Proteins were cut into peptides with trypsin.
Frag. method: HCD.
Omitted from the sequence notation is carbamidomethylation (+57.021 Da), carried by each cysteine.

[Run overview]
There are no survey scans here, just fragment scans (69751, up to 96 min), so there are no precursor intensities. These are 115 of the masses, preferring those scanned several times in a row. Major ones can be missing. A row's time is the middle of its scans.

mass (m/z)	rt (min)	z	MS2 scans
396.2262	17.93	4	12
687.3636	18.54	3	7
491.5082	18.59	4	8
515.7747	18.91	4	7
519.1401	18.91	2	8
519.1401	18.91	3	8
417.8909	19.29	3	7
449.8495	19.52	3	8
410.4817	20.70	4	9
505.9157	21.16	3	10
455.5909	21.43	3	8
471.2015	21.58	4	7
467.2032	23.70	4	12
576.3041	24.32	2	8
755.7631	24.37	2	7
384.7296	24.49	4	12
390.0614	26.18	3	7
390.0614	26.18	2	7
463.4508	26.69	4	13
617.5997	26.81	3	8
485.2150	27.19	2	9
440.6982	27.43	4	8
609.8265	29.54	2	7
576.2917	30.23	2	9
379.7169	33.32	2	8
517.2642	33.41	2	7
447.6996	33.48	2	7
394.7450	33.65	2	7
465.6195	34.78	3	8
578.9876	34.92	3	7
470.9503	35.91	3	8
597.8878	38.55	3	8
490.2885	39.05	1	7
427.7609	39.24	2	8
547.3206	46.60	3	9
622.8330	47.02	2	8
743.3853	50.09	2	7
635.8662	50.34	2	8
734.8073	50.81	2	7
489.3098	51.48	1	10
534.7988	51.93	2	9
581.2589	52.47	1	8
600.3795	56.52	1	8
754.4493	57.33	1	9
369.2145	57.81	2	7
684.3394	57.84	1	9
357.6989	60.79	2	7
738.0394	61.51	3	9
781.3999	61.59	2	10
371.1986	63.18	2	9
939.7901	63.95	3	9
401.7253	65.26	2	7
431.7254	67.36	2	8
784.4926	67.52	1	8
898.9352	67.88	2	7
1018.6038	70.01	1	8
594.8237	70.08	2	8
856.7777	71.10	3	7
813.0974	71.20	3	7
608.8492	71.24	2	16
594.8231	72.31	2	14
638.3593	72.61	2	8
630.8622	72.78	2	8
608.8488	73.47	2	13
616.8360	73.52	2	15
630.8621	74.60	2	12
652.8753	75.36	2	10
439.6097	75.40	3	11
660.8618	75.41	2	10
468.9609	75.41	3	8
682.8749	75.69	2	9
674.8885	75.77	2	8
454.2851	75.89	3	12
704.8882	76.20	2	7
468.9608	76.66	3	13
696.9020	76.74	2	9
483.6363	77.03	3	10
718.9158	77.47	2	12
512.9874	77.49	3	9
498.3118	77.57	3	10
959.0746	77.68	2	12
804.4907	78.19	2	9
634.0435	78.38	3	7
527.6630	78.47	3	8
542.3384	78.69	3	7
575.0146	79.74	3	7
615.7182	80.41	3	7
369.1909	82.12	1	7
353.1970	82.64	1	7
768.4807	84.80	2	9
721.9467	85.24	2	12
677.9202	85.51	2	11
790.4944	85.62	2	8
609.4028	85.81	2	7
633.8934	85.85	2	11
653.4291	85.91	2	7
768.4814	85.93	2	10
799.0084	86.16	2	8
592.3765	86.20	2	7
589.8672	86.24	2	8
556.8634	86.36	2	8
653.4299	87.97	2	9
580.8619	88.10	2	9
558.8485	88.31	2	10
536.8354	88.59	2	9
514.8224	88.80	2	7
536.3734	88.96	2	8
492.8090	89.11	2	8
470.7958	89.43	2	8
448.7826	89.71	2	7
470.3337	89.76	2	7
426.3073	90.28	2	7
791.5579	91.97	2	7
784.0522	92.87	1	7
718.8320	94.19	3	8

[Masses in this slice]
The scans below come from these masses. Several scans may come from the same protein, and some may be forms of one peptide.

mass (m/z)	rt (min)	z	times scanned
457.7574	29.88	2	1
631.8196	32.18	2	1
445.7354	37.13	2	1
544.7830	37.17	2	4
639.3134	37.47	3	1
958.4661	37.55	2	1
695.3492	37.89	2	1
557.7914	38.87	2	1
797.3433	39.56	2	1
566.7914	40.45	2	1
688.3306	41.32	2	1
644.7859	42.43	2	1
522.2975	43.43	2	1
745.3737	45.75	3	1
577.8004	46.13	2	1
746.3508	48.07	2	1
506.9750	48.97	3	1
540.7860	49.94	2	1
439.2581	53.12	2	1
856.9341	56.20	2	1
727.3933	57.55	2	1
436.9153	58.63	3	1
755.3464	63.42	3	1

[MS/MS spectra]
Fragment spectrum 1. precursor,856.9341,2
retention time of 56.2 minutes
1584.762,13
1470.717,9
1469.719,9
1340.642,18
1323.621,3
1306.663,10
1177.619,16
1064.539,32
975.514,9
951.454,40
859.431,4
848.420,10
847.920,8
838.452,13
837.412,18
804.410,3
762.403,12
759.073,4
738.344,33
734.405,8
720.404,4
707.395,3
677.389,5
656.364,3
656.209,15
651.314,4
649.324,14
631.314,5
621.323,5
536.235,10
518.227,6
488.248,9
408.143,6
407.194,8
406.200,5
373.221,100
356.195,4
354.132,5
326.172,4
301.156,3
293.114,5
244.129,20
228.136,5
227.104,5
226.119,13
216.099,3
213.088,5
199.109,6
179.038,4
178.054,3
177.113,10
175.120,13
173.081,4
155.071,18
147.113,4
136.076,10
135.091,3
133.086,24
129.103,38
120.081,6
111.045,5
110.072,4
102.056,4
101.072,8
Explained peaks: 175.120 y1, 373.221 y3, 488.248 y4, 651.314 y5, 738.344 y6, 837.412 y7, 951.454 y8, 1064.539 y9, 1177.619 y10, 1306.663 y11, 1469.719 y12, 1584.762 y13, 244.129 b2, 407.194 b3, 536.235 b4, 649.324 b5, 762.403 b6, 975.514 b8, 1340.642 b11, 356.195 y3-NH3, 226.119 b2-H2O, 227.104 b2-NH3, 518.227 b4-H2O, 631.314 b5-H2O, 859.431 b7-NH3, 1323.621 b11-NH3, 621.323 a5, 734.405 a6, 847.920 prec-H2O^2, 848.420 prec-NH3^2, 199.109 internal-PT, 213.088 internal-DP, 228.136 internal-LN, 293.114 internal-YE, 406.200 internal-YEL, 408.143 internal-DYE, 102.056 imm. E, 136.076 imm. Y, 1470.717 y12 13C
Possible identities:
* KDYELLNVSYDPTR: 0.99

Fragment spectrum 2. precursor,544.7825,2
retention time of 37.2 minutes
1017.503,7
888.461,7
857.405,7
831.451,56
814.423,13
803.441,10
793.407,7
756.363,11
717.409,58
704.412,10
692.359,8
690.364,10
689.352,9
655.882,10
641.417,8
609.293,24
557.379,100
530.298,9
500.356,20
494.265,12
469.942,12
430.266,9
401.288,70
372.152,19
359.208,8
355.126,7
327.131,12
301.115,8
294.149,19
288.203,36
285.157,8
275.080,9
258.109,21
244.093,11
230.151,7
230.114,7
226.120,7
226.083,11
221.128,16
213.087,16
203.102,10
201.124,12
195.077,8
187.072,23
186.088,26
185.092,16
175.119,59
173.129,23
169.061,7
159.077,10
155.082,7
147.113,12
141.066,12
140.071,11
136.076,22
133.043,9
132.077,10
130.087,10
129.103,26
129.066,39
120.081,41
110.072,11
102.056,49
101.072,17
Explained peaks: 175.119 y1, 288.203 y2, 401.288 y3, 500.356 y4, 557.379 y5, 717.409 y6, 359.208 y6^2, 831.451 y7, 129.066 b2, 258.109 b3, 372.152 b4, 814.423 y7-NH3, 355.126 b4-NH3, 101.072 a2, 230.114 a3, 159.077 internal-GE-CO, 169.061 internal-GE-H2O, 187.072 internal-GE, 226.083 internal-EN-H2O, 244.093 internal-EN, 275.080 internal-NC, 301.115 internal-GEN, 102.056 imm. E, 133.043 imm. C(cam)
Possible identities:
* AGENCGVLLR: 0.99

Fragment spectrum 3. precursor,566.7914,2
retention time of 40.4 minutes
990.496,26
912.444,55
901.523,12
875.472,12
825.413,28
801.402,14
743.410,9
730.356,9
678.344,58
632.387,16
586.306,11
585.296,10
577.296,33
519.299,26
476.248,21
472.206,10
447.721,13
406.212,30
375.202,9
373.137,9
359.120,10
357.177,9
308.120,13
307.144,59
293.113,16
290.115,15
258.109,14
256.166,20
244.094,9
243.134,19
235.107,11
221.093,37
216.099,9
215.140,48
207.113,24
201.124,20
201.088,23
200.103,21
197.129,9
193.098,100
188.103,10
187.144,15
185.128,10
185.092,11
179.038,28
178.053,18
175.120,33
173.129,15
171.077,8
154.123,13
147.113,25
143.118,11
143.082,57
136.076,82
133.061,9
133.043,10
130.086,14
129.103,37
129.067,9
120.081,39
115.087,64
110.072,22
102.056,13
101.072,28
Explained peaks: 147.113 y1, 307.144 y2, 406.212 y3, 519.299 y4, 632.387 y5, 875.472 y7, 990.496 y8, 143.082 b2, 258.109 b3, 373.137 b4, 129.103 y1-H2O, 130.086 y1-NH3, 290.115 y2-NH3, 743.410 y6-NH3, 115.087 a2, 357.177 internal-DQL, 359.120 internal-DDQ, 472.206 internal-DDQL, 101.072 imm. Q, 133.043 imm. C(cam)
Possible identities:
* AADDQLLVCK: 0.99

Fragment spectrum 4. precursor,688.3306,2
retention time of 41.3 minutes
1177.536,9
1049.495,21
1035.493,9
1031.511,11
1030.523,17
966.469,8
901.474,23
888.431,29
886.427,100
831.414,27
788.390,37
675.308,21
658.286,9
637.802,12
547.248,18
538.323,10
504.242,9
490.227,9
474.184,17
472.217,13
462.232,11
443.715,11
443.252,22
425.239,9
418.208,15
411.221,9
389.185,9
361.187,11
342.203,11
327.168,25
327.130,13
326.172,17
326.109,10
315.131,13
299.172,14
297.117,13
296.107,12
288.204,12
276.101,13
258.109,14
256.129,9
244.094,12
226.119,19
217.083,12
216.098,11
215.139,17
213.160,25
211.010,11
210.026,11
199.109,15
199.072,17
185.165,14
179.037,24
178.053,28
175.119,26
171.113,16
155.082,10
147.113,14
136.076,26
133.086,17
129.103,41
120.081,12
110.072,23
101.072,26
Explained peaks: 175.119 y1, 504.242 y4, 886.427 y8, 443.715 y8^2, 1049.495 y9, 1177.536 y11, 637.802 y12^2, 199.109 b2, 256.129 b3, 327.168 b4, 490.227 b5, 472.217 b5-H2O, 171.113 a2, 299.172 a4, 462.232 a5, 226.119 internal-PGA, 389.185 internal-PGAY, 136.076 imm. Y
Possible identities:
* TPGAYPGIDAEER: 0.99

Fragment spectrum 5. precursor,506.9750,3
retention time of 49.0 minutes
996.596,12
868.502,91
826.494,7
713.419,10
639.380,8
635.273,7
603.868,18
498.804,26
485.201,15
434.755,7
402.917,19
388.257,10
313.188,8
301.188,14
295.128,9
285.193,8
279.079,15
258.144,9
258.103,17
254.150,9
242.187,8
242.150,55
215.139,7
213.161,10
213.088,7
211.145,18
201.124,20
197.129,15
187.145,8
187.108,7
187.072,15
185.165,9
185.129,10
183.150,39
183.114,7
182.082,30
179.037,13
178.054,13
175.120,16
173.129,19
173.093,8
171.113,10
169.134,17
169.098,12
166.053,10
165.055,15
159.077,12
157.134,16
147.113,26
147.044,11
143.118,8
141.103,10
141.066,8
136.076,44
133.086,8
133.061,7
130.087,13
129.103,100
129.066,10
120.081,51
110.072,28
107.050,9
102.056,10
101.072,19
Explained peaks: 175.120 y1, 868.502 y8, 434.755 y8^2, 996.596 y9, 498.804 y9^2, 603.868 y11^2, 129.066 b2, 242.150 b3, 313.188 b4, 101.072 a2, 285.193 a4
Possible identities:
* GALAPIKPGNALQLR: 0.70
* another sequence or form: 0.30

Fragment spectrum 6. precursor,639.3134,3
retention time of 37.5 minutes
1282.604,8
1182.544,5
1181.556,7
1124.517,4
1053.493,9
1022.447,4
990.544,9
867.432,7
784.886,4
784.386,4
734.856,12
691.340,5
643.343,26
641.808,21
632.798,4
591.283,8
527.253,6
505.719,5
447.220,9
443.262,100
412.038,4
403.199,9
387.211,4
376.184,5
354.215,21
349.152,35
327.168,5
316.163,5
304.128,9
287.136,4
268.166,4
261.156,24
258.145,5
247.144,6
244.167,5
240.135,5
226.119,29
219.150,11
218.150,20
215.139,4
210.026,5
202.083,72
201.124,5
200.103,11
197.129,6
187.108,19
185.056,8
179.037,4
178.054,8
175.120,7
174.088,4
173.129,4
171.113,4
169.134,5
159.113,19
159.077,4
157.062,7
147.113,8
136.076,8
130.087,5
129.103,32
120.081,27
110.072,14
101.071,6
Explained peaks: 147.113 y1, 261.156 y2, 376.184 y3, 447.220 y4, 643.343 y6, 867.432 y8, 1053.493 y10, 527.253 y10^2, 1181.556 y12, 591.283 y12^2, 1282.604 y13, 641.808 y13^2, 691.340 y14^2, 734.856 y15^2, 784.386 y16^2, 202.083 b2, 349.152 b3, 129.103 y1-H2O, 130.087 y1-NH3, 632.798 y13-H2O^2, 185.056 b2-NH3, 174.088 a2, 159.077 internal-TG, 159.113 internal-VS-CO, 169.134 internal-PV-CO, 171.113 internal-VA, 173.129 internal-VT-CO, 187.108 internal-VS, 197.129 internal-PV, 201.124 internal-VT, 219.150 internal-FV-CO, 240.135 internal-VTG-H2O, 247.144 internal-FV, 258.145 internal-VTG, 268.166 internal-PVA, 287.136 internal-TGAG, 110.072 imm. H, 120.081 imm. F, 784.886 y16^2 13C
Possible identities:
* SNFVSVTGAGESHPVADNK: 0.99

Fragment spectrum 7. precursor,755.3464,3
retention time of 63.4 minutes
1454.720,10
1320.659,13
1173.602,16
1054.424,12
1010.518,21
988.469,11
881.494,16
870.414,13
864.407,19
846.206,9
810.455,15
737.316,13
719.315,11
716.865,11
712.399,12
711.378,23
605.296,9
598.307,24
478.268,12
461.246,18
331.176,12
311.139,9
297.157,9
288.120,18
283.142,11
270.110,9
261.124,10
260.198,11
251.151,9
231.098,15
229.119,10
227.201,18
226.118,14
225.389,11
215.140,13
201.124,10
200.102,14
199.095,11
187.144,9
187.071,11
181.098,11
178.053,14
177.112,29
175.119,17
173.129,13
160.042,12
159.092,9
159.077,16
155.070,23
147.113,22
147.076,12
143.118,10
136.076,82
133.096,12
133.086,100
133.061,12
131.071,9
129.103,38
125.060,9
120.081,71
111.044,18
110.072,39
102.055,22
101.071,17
Explained peaks: 175.119 y1, 461.246 y4, 598.307 y5, 711.378 y6, 810.455 y7, 881.494 y8, 1010.518 y9, 1173.602 y10, 1320.659 y11, 159.077 b2, 288.120 b3, 270.110 b3-H2O, 101.071 imm. Q, 102.055 imm. E, 110.072 imm. H, 120.081 imm. F, 136.076 imm. Y
Possible identities:
* TGEM[+15.9949]TDYQFYEAVIHSQAR isolated at M+2: 0.75
* TGEM[+15.9949]TDYQ[+0.9840]FYEAVIHSQAR isolated at M+1: 0.20

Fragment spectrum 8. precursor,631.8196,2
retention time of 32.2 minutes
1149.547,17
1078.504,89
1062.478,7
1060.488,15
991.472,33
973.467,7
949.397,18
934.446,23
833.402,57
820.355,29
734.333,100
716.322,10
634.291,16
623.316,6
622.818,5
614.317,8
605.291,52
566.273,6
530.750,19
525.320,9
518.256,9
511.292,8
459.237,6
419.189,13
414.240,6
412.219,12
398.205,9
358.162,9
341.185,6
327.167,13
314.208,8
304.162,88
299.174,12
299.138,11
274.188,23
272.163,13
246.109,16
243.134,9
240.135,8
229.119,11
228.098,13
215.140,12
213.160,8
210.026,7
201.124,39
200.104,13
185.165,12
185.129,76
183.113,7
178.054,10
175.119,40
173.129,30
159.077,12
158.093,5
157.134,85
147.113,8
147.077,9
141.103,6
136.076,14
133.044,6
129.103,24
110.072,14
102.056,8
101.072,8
Explained peaks: 175.119 y1, 304.162 y2, 419.189 y3, 518.256 y4, 605.291 y5, 734.333 y6, 833.402 y7, 934.446 y8, 991.472 y9, 1078.504 y10, 1149.547 y11, 185.129 b2, 272.163 b3, 158.093 y1-NH3, 716.322 y6-H2O, 973.467 y9-H2O, 1060.488 y10-H2O, 530.750 y10-H2O^2, 566.273 y11-H2O^2, 412.219 b5-H2O, 511.292 b6-H2O, 157.134 a2, 622.818 prec-H2O^2, 159.077 internal-AS, 173.129 internal-TV-CO, 183.113 internal-TV-H2O, 201.124 internal-TV, 228.098 internal-SGT-H2O, 229.119 internal-VE, 246.109 internal-SGT, 102.056 imm. E, 623.316 prec-H2O^2 13C
Possible identities:
* LASGTVESVDER: 0.99

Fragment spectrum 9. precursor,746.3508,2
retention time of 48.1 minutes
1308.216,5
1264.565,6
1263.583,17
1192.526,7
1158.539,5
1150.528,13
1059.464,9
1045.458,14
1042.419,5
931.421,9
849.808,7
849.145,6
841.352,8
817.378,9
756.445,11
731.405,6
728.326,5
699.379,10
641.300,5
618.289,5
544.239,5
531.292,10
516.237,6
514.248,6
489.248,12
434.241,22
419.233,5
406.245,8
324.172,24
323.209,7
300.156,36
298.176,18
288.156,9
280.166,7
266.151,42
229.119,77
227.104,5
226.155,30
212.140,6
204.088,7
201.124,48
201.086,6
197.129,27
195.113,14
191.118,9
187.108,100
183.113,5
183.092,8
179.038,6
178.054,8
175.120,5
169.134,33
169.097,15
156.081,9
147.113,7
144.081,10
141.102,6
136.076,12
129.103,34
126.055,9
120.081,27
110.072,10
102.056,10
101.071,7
Explained peaks: 489.248 y4, 618.289 y5, 817.378 y7, 931.421 y8, 1045.458 y9, 1192.526 y10, 1263.583 y11, 229.119 b2, 300.156 b3, 187.108 y2-H2O, 544.239 b5-NH3, 728.326 b7-H2O, 201.124 a2, 201.086 internal-EA, 101.071 imm. Q, 102.056 imm. E, 110.072 imm. H, 120.081 imm. F
Possible identities:
* VEAFNNAQEHFVS: 0.99

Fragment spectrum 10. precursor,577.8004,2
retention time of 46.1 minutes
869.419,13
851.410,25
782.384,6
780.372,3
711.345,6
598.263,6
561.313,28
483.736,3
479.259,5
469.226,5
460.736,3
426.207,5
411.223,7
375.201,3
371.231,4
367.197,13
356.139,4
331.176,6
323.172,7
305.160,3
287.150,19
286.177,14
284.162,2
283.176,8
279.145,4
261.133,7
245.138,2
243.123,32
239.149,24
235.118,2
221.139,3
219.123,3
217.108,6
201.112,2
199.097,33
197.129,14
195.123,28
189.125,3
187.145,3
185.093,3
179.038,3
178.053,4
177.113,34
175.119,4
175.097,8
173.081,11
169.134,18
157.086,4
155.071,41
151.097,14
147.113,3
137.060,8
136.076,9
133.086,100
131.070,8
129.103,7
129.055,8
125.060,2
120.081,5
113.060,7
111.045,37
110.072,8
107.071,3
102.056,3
Explained peaks: 189.125 y2, 286.177 y3, 356.139 b3, 469.226 b4, 598.263 b5, 711.345 b6, 782.384 b7, 869.419 b8, 483.736 b9^2, 851.410 b8-H2O, 426.207 b8-H2O^2, 102.056 imm. E, 110.072 imm. H
Possible identities:
* M[+15.9949]AHIELASPVA: 0.90

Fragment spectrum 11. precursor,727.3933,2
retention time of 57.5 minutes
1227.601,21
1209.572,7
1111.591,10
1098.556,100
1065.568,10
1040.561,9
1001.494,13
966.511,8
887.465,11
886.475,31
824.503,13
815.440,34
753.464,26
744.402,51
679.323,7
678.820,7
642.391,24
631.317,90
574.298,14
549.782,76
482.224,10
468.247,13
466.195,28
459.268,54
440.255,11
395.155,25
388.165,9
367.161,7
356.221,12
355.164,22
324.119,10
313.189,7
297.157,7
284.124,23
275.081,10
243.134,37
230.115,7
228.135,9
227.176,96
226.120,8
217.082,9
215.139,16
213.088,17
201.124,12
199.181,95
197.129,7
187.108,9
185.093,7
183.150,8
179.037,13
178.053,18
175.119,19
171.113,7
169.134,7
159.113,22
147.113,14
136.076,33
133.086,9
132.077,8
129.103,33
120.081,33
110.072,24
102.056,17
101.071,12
Explained peaks: 175.119 y1, 459.268 y5, 574.298 y6, 631.317 y7, 744.402 y8, 815.440 y9, 886.475 y10, 1001.494 y11, 1098.556 y12, 549.782 y12^2, 1227.601 y13, 227.176 b2, 356.221 b3, 199.181 a2, 171.113 internal-LG, 185.093 internal-PD-CO, 213.088 internal-PD, 215.139 internal-LE-CO, 228.135 internal-GGL, 243.134 internal-LE, 284.124 internal-PDA, 313.189 internal-AALG, 355.164 internal-PDAA, 468.247 internal-PDAAL, 102.056 imm. E
Possible identities:
* LLEPDAALGN[+0.9840]GGLGR: 0.99

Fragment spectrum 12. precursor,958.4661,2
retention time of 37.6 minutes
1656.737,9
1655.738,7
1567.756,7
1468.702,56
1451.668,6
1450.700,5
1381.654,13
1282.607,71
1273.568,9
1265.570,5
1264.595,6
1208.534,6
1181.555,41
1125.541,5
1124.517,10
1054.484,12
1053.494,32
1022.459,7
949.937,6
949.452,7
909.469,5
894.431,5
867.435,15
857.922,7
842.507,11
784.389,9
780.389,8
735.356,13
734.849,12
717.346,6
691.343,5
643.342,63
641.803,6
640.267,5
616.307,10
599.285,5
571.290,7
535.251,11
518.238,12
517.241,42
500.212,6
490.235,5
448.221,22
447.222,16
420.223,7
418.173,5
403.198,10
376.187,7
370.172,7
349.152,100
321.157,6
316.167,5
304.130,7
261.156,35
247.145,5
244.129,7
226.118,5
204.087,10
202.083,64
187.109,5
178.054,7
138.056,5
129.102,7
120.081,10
Same neutral mass as scan 6, at another charge and at about the same time. The peaks in common include that scan's y8, y10, y12, y13, y13^2, y14^2, y15^2 and y16^2.
Explained peaks: 261.156 y2, 376.187 y3, 447.222 y4, 643.342 y6, 780.389 y7, 867.435 y8, 1053.494 y10, 1124.517 y11, 1181.555 y12, 1282.607 y13, 641.803 y13^2, 1381.654 y14, 691.343 y14^2, 1468.702 y15, 734.849 y15^2, 1567.756 y16, 784.389 y16^2, 857.922 y17^2, 202.083 b2, 349.152 b3, 448.221 b4, 535.251 b5, 735.356 b7, 1273.568 b13, 1655.738 b17, 129.102 y1-H2O, 244.129 y2-NH3, 490.235 y9-NH3^2, 518.238 y10-H2O^2, 1264.595 y13-H2O, 1265.570 y13-NH3, 1450.700 y15-H2O, 517.241 b5-H2O, 616.307 b6-H2O, 717.346 b7-H2O, 1451.668 b15-H2O, 321.157 a3, 420.223 a4, 949.452 prec-H2O^2, 949.937 prec-NH3^2, 187.109 internal-VS, 247.145 internal-FV, 120.081 imm. F, 1656.737 b17 13C
Possible identities:
* SNFVSVTGAGESHPVADNK: 0.99

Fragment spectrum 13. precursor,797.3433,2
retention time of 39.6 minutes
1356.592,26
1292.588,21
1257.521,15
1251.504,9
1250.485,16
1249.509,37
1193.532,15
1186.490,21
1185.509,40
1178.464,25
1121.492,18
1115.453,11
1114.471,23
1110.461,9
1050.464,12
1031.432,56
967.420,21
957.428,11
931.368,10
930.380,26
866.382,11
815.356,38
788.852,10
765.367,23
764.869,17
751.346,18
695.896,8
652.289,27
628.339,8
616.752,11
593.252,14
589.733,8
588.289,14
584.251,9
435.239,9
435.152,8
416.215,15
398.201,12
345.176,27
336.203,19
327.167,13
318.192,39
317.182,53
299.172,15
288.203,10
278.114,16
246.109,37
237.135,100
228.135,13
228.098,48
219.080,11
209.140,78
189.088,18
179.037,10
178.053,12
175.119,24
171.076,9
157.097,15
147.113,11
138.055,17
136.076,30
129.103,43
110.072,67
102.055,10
Explained peaks: 175.119 y1, 288.203 y2, 435.239 y3, 652.289 y5, 815.356 y6, 930.380 y7, 1031.432 y8, 1178.464 y9, 589.733 y9^2, 1249.509 y10, 189.088 b2, 246.109 b3, 345.176 b4, 416.215 b5, 588.289 y5-CH4SO, 866.382 y7-CH4SO, 1114.471 y9-CH4SO, 1185.509 y10-CH4SO, 171.076 b2-H2O, 228.098 b3-H2O, 327.167 b4-H2O, 398.201 b5-H2O, 317.182 a4, 228.135 internal-GVA, 435.152 internal-AM[+15.9949]TD, 136.076 imm. Y
Possible identities:
* STGVAM[+15.9949]TDYGCM[+15.9949]LR: 0.99

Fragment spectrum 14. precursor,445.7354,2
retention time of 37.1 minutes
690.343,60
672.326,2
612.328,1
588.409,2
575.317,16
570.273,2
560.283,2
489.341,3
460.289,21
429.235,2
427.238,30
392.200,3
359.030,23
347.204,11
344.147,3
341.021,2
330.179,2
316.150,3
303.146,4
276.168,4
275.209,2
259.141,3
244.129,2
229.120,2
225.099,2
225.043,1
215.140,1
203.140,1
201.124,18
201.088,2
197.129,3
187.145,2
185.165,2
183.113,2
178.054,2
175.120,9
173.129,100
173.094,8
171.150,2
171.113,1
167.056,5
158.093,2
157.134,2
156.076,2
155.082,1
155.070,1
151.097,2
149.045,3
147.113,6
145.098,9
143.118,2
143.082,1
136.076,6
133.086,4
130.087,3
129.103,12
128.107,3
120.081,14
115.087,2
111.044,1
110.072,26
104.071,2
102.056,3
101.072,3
Explained peaks: 175.120 y1, 276.168 y2, 347.204 y3, 460.289 y4, 575.317 y5, 690.343 y6, 201.124 b2, 316.150 b3, 158.093 y1-NH3, 259.141 y2-NH3, 330.179 y3-NH3, 672.326 y6-H2O, 183.113 b2-H2O, 173.129 a2, 145.098 internal-AT-CO, 155.082 internal-AT-H2O, 173.094 internal-AT, 229.120 internal-LD, 344.147 internal-LDD
Possible identities:
* SLDDLATR: 0.99

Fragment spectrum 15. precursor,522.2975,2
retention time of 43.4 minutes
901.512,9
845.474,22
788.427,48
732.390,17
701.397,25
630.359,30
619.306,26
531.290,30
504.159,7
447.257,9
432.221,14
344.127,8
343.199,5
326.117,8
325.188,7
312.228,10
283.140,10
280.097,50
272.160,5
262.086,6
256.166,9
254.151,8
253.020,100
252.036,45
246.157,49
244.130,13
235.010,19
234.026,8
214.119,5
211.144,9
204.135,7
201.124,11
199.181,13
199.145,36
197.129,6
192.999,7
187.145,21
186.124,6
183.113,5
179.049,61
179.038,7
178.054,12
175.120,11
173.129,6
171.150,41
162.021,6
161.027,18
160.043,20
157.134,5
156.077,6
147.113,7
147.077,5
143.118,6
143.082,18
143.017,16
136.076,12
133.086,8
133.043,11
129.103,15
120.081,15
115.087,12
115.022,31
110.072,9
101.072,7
Explained peaks: 175.120 y1, 246.157 y2, 432.221 y4, 531.290 y5, 630.359 y6, 701.397 y7, 788.427 y8, 901.512 y9, 143.082 b2, 256.166 b3, 343.199 b4, 325.188 b4-H2O, 115.087 a2, 254.151 internal-ALS-H2O, 272.160 internal-ALS
Possible identities:
* AALSAVVADAR: 0.99

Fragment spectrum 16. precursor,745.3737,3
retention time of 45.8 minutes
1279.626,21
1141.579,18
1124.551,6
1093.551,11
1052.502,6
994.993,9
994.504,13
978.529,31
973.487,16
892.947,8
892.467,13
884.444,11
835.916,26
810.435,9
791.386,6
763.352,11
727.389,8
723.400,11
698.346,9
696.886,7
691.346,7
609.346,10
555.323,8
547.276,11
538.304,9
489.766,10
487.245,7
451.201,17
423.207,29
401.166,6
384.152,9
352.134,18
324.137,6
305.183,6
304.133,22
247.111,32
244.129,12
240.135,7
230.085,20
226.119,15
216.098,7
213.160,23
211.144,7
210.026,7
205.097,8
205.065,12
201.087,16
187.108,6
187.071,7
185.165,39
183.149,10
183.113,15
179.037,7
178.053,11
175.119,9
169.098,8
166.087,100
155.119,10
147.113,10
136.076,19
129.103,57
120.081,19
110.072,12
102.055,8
Explained peaks: 547.276 y5, 763.352 y7, 973.487 y9, 487.245 y9^2, 1141.579 y11, 835.916 y17^2, 892.467 y18^2, 994.504 y20^2, 247.111 b2, 304.133 b3, 451.201 b4, 1093.551 b11, 201.087 y2-H2O, 401.166 y4-H2O, 1124.551 y11-NH3, 183.113 b2-CH4SO, 240.135 b3-CH4SO, 727.389 b15-H2O^2, 423.207 a4, 216.098 internal-GGT, 352.134 internal-M[+15.9949]GF, 102.055 imm. E, 120.081 imm. F
Possible identities:
* VM[+15.9949]GFIGGTADKPAPITDKEAEA: 0.90

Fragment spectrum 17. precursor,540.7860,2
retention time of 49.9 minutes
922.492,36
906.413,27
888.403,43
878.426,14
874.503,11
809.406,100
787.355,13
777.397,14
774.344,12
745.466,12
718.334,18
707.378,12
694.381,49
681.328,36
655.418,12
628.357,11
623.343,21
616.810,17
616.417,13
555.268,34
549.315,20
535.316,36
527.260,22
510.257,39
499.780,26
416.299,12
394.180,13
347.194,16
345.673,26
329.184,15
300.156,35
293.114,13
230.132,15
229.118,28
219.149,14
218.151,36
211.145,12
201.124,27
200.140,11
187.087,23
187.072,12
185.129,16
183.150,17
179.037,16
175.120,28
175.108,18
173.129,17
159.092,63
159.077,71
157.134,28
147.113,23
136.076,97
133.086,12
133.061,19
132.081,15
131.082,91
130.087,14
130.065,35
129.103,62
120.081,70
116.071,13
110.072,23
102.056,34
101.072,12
Explained peaks: 147.113 y1, 218.151 y2, 347.194 y3, 510.257 y4, 623.343 y5, 694.381 y6, 809.406 y7, 922.492 y8, 159.077 b2, 129.103 y1-H2O, 130.087 y1-NH3, 200.140 y2-H2O, 201.124 y2-NH3, 329.184 y3-H2O, 131.082 a2, 300.156 internal-AID, 102.056 imm. E, 136.076 imm. Y
Possible identities:
* SAIDALYEAK: 0.99

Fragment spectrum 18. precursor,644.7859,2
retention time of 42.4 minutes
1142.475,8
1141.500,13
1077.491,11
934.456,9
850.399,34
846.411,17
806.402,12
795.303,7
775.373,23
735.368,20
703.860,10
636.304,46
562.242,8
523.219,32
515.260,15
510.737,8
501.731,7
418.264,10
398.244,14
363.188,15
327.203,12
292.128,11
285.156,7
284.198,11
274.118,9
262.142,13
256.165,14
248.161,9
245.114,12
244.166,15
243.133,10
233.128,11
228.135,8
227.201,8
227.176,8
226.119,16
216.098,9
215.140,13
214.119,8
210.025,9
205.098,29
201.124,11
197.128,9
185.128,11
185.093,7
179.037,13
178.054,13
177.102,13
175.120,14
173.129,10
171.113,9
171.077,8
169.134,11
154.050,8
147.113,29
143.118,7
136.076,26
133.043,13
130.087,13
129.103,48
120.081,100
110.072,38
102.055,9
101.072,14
Explained peaks: 147.113 y1, 262.142 y2, 363.188 y3, 523.219 y4, 636.304 y5, 735.368 y6, 850.399 y7, 205.098 b2, 292.128 b3, 129.103 y1-H2O, 130.087 y1-NH3, 245.114 y2-NH3, 1077.491 y10-CH4SO, 562.242 y10-H2O^2, 274.118 b3-H2O, 177.102 a2, 120.081 imm. F, 133.043 imm. C(cam)
Possible identities:
* FGSM[+15.9949]DVLCTDK: 0.99

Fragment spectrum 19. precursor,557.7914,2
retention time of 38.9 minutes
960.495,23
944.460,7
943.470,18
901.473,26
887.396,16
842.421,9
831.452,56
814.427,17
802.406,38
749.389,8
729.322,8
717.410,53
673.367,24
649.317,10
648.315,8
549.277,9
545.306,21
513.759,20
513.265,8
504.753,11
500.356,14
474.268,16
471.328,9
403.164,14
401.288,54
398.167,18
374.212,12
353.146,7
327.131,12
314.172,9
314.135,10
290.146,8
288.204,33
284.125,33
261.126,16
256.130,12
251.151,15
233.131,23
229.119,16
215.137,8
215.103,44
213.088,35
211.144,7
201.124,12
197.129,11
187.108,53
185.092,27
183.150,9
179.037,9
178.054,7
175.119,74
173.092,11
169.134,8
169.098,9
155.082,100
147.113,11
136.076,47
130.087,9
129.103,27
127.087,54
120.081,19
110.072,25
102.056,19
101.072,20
Relative to scan 2, the neutral mass is about 26.02 Da heavier. Recurring here: scan 2's y1, y2, y3, y4, y6 and y7. Moved by the same mass: scan 2's b2 to 155.082, b3 to 284.125, b4 to 398.167.
Explained peaks: 175.119 y1, 288.204 y2, 401.288 y3, 500.356 y4, 717.410 y6, 831.452 y7, 960.495 y8, 155.082 b2, 284.125 b3, 398.167 b4, 814.427 y7-NH3, 943.470 y8-NH3, 127.087 a2, 256.130 a3, 549.277 prec-NH3^2, 102.056 imm. E
Possible identities:
* [+26.0157]-AGENCGVLLR: 0.90

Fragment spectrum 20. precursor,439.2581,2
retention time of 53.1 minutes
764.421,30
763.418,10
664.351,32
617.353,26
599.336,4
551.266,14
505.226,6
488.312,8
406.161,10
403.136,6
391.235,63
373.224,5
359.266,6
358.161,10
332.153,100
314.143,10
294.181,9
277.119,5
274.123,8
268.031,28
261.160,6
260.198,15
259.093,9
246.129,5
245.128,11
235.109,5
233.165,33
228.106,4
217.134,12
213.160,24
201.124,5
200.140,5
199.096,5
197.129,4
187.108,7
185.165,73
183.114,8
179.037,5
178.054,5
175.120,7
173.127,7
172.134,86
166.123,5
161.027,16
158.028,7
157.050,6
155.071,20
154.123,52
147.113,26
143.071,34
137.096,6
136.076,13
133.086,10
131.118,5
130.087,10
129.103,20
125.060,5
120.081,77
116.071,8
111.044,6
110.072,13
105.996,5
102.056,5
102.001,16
Explained peaks: 147.113 y1, 260.198 y2, 359.266 y3, 488.312 y4, 617.353 y5, 764.421 y6, 261.160 b2, 129.103 y1-H2O, 130.087 y1-NH3, 599.336 y5-H2O, 233.165 a2, 358.161 internal-EEV, 406.161 internal-FEE, 102.056 imm. E, 120.081 imm. F
Possible identities:
* LFEEVLK: 0.99

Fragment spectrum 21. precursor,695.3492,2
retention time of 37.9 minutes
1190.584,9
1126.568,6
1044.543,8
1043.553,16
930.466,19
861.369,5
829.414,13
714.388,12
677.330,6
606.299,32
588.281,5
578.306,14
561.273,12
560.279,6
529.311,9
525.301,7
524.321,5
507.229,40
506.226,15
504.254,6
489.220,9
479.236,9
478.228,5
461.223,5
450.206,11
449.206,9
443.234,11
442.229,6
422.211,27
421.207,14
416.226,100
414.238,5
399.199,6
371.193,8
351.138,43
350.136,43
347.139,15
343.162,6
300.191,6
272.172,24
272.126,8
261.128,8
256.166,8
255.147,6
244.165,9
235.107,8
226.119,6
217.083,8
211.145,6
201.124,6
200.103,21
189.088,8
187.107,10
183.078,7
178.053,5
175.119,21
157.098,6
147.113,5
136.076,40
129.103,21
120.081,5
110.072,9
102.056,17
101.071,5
Explained peaks: 175.119 y1, 416.226 y4, 529.311 y5, 714.388 y7, 829.414 y8, 930.466 y9, 1043.553 y10, 1190.584 y11, 200.103 b2, 347.139 b3, 561.273 b5, 399.199 y4-NH3, 183.078 b2-NH3, 101.071 imm. Q
Possible identities:
* AQM[+15.9949]LTDNAIPGSR: 0.99

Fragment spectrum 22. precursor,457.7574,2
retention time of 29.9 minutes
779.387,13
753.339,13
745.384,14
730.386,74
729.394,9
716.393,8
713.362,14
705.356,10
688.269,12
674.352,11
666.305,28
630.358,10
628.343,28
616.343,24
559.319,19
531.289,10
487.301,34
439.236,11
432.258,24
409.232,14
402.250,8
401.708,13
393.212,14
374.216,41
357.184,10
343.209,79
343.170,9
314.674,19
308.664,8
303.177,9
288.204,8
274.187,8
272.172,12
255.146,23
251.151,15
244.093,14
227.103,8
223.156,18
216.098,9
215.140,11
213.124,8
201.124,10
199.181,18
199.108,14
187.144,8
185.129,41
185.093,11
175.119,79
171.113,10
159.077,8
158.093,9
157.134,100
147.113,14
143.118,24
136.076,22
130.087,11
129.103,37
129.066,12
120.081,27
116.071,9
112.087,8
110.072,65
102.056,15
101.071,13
Explained peaks: 175.119 y1, 303.177 y2, 374.216 y3, 487.301 y4, 616.343 y5, 730.386 y6, 185.129 b2, 158.093 y1-NH3, 713.362 y6-NH3, 157.134 a2, 101.071 imm. Q, 102.056 imm. E, 112.087 imm. R-NH3
Possible identities:
* ALNEIAQR: 0.95

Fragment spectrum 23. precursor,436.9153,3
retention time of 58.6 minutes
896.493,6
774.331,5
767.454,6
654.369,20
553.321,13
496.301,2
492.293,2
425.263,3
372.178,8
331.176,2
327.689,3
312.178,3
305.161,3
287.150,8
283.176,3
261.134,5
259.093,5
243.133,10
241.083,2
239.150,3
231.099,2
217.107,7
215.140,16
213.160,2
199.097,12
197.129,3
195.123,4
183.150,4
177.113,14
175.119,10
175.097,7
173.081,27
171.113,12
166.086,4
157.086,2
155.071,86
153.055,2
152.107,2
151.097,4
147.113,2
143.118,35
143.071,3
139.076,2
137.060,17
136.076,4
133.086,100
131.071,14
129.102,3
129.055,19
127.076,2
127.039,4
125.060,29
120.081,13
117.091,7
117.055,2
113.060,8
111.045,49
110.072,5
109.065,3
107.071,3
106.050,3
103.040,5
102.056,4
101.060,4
Explained peaks: 175.119 y1, 312.178 y2, 425.263 y3, 496.301 y4, 553.321 y5, 654.369 y6, 327.689 y6^2, 767.454 y7, 896.493 y8, 171.113 b2, 143.118 a2, 102.056 imm. E, 110.072 imm. H
Possible identities:
* AVLEEITGALHR: 0.99

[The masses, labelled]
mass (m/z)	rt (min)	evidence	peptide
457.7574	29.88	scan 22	ALNEIAQR
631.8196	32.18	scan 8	LASGTVESVDER
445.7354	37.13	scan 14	SLDDLATR
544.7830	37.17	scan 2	AGENCGVLLR
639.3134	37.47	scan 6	SNFVSVTGAGESHPVADNK
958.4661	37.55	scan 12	SNFVSVTGAGESHPVADNK
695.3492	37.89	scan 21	AQM[+15.9949]LTDNAIPGSR
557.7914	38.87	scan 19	[+26.0157]-AGENCGVLLR
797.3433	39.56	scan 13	STGVAM[+15.9949]TDYGCM[+15.9949]LR
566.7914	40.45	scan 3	AADDQLLVCK
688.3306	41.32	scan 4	TPGAYPGIDAEER
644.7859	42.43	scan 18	FGSM[+15.9949]DVLCTDK
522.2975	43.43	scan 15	AALSAVVADAR
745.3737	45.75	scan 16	VM[+15.9949]GFIGGTADKPAPITDKEAEA
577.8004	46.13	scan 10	M[+15.9949]AHIELASPVA
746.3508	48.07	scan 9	VEAFNNAQEHFVS
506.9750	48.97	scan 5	GALAPIKPGNALQLR (uncertain)
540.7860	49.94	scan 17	SAIDALYEAK
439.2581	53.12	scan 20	LFEEVLK
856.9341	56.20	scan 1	KDYELLNVSYDPTR
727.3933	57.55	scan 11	LLEPDAALGN[+0.9840]GGLGR
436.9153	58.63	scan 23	AVLEEITGALHR
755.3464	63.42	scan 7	TGEM[+15.9949]TDYQFYEAVIHSQAR isolated at M+2 (uncertain)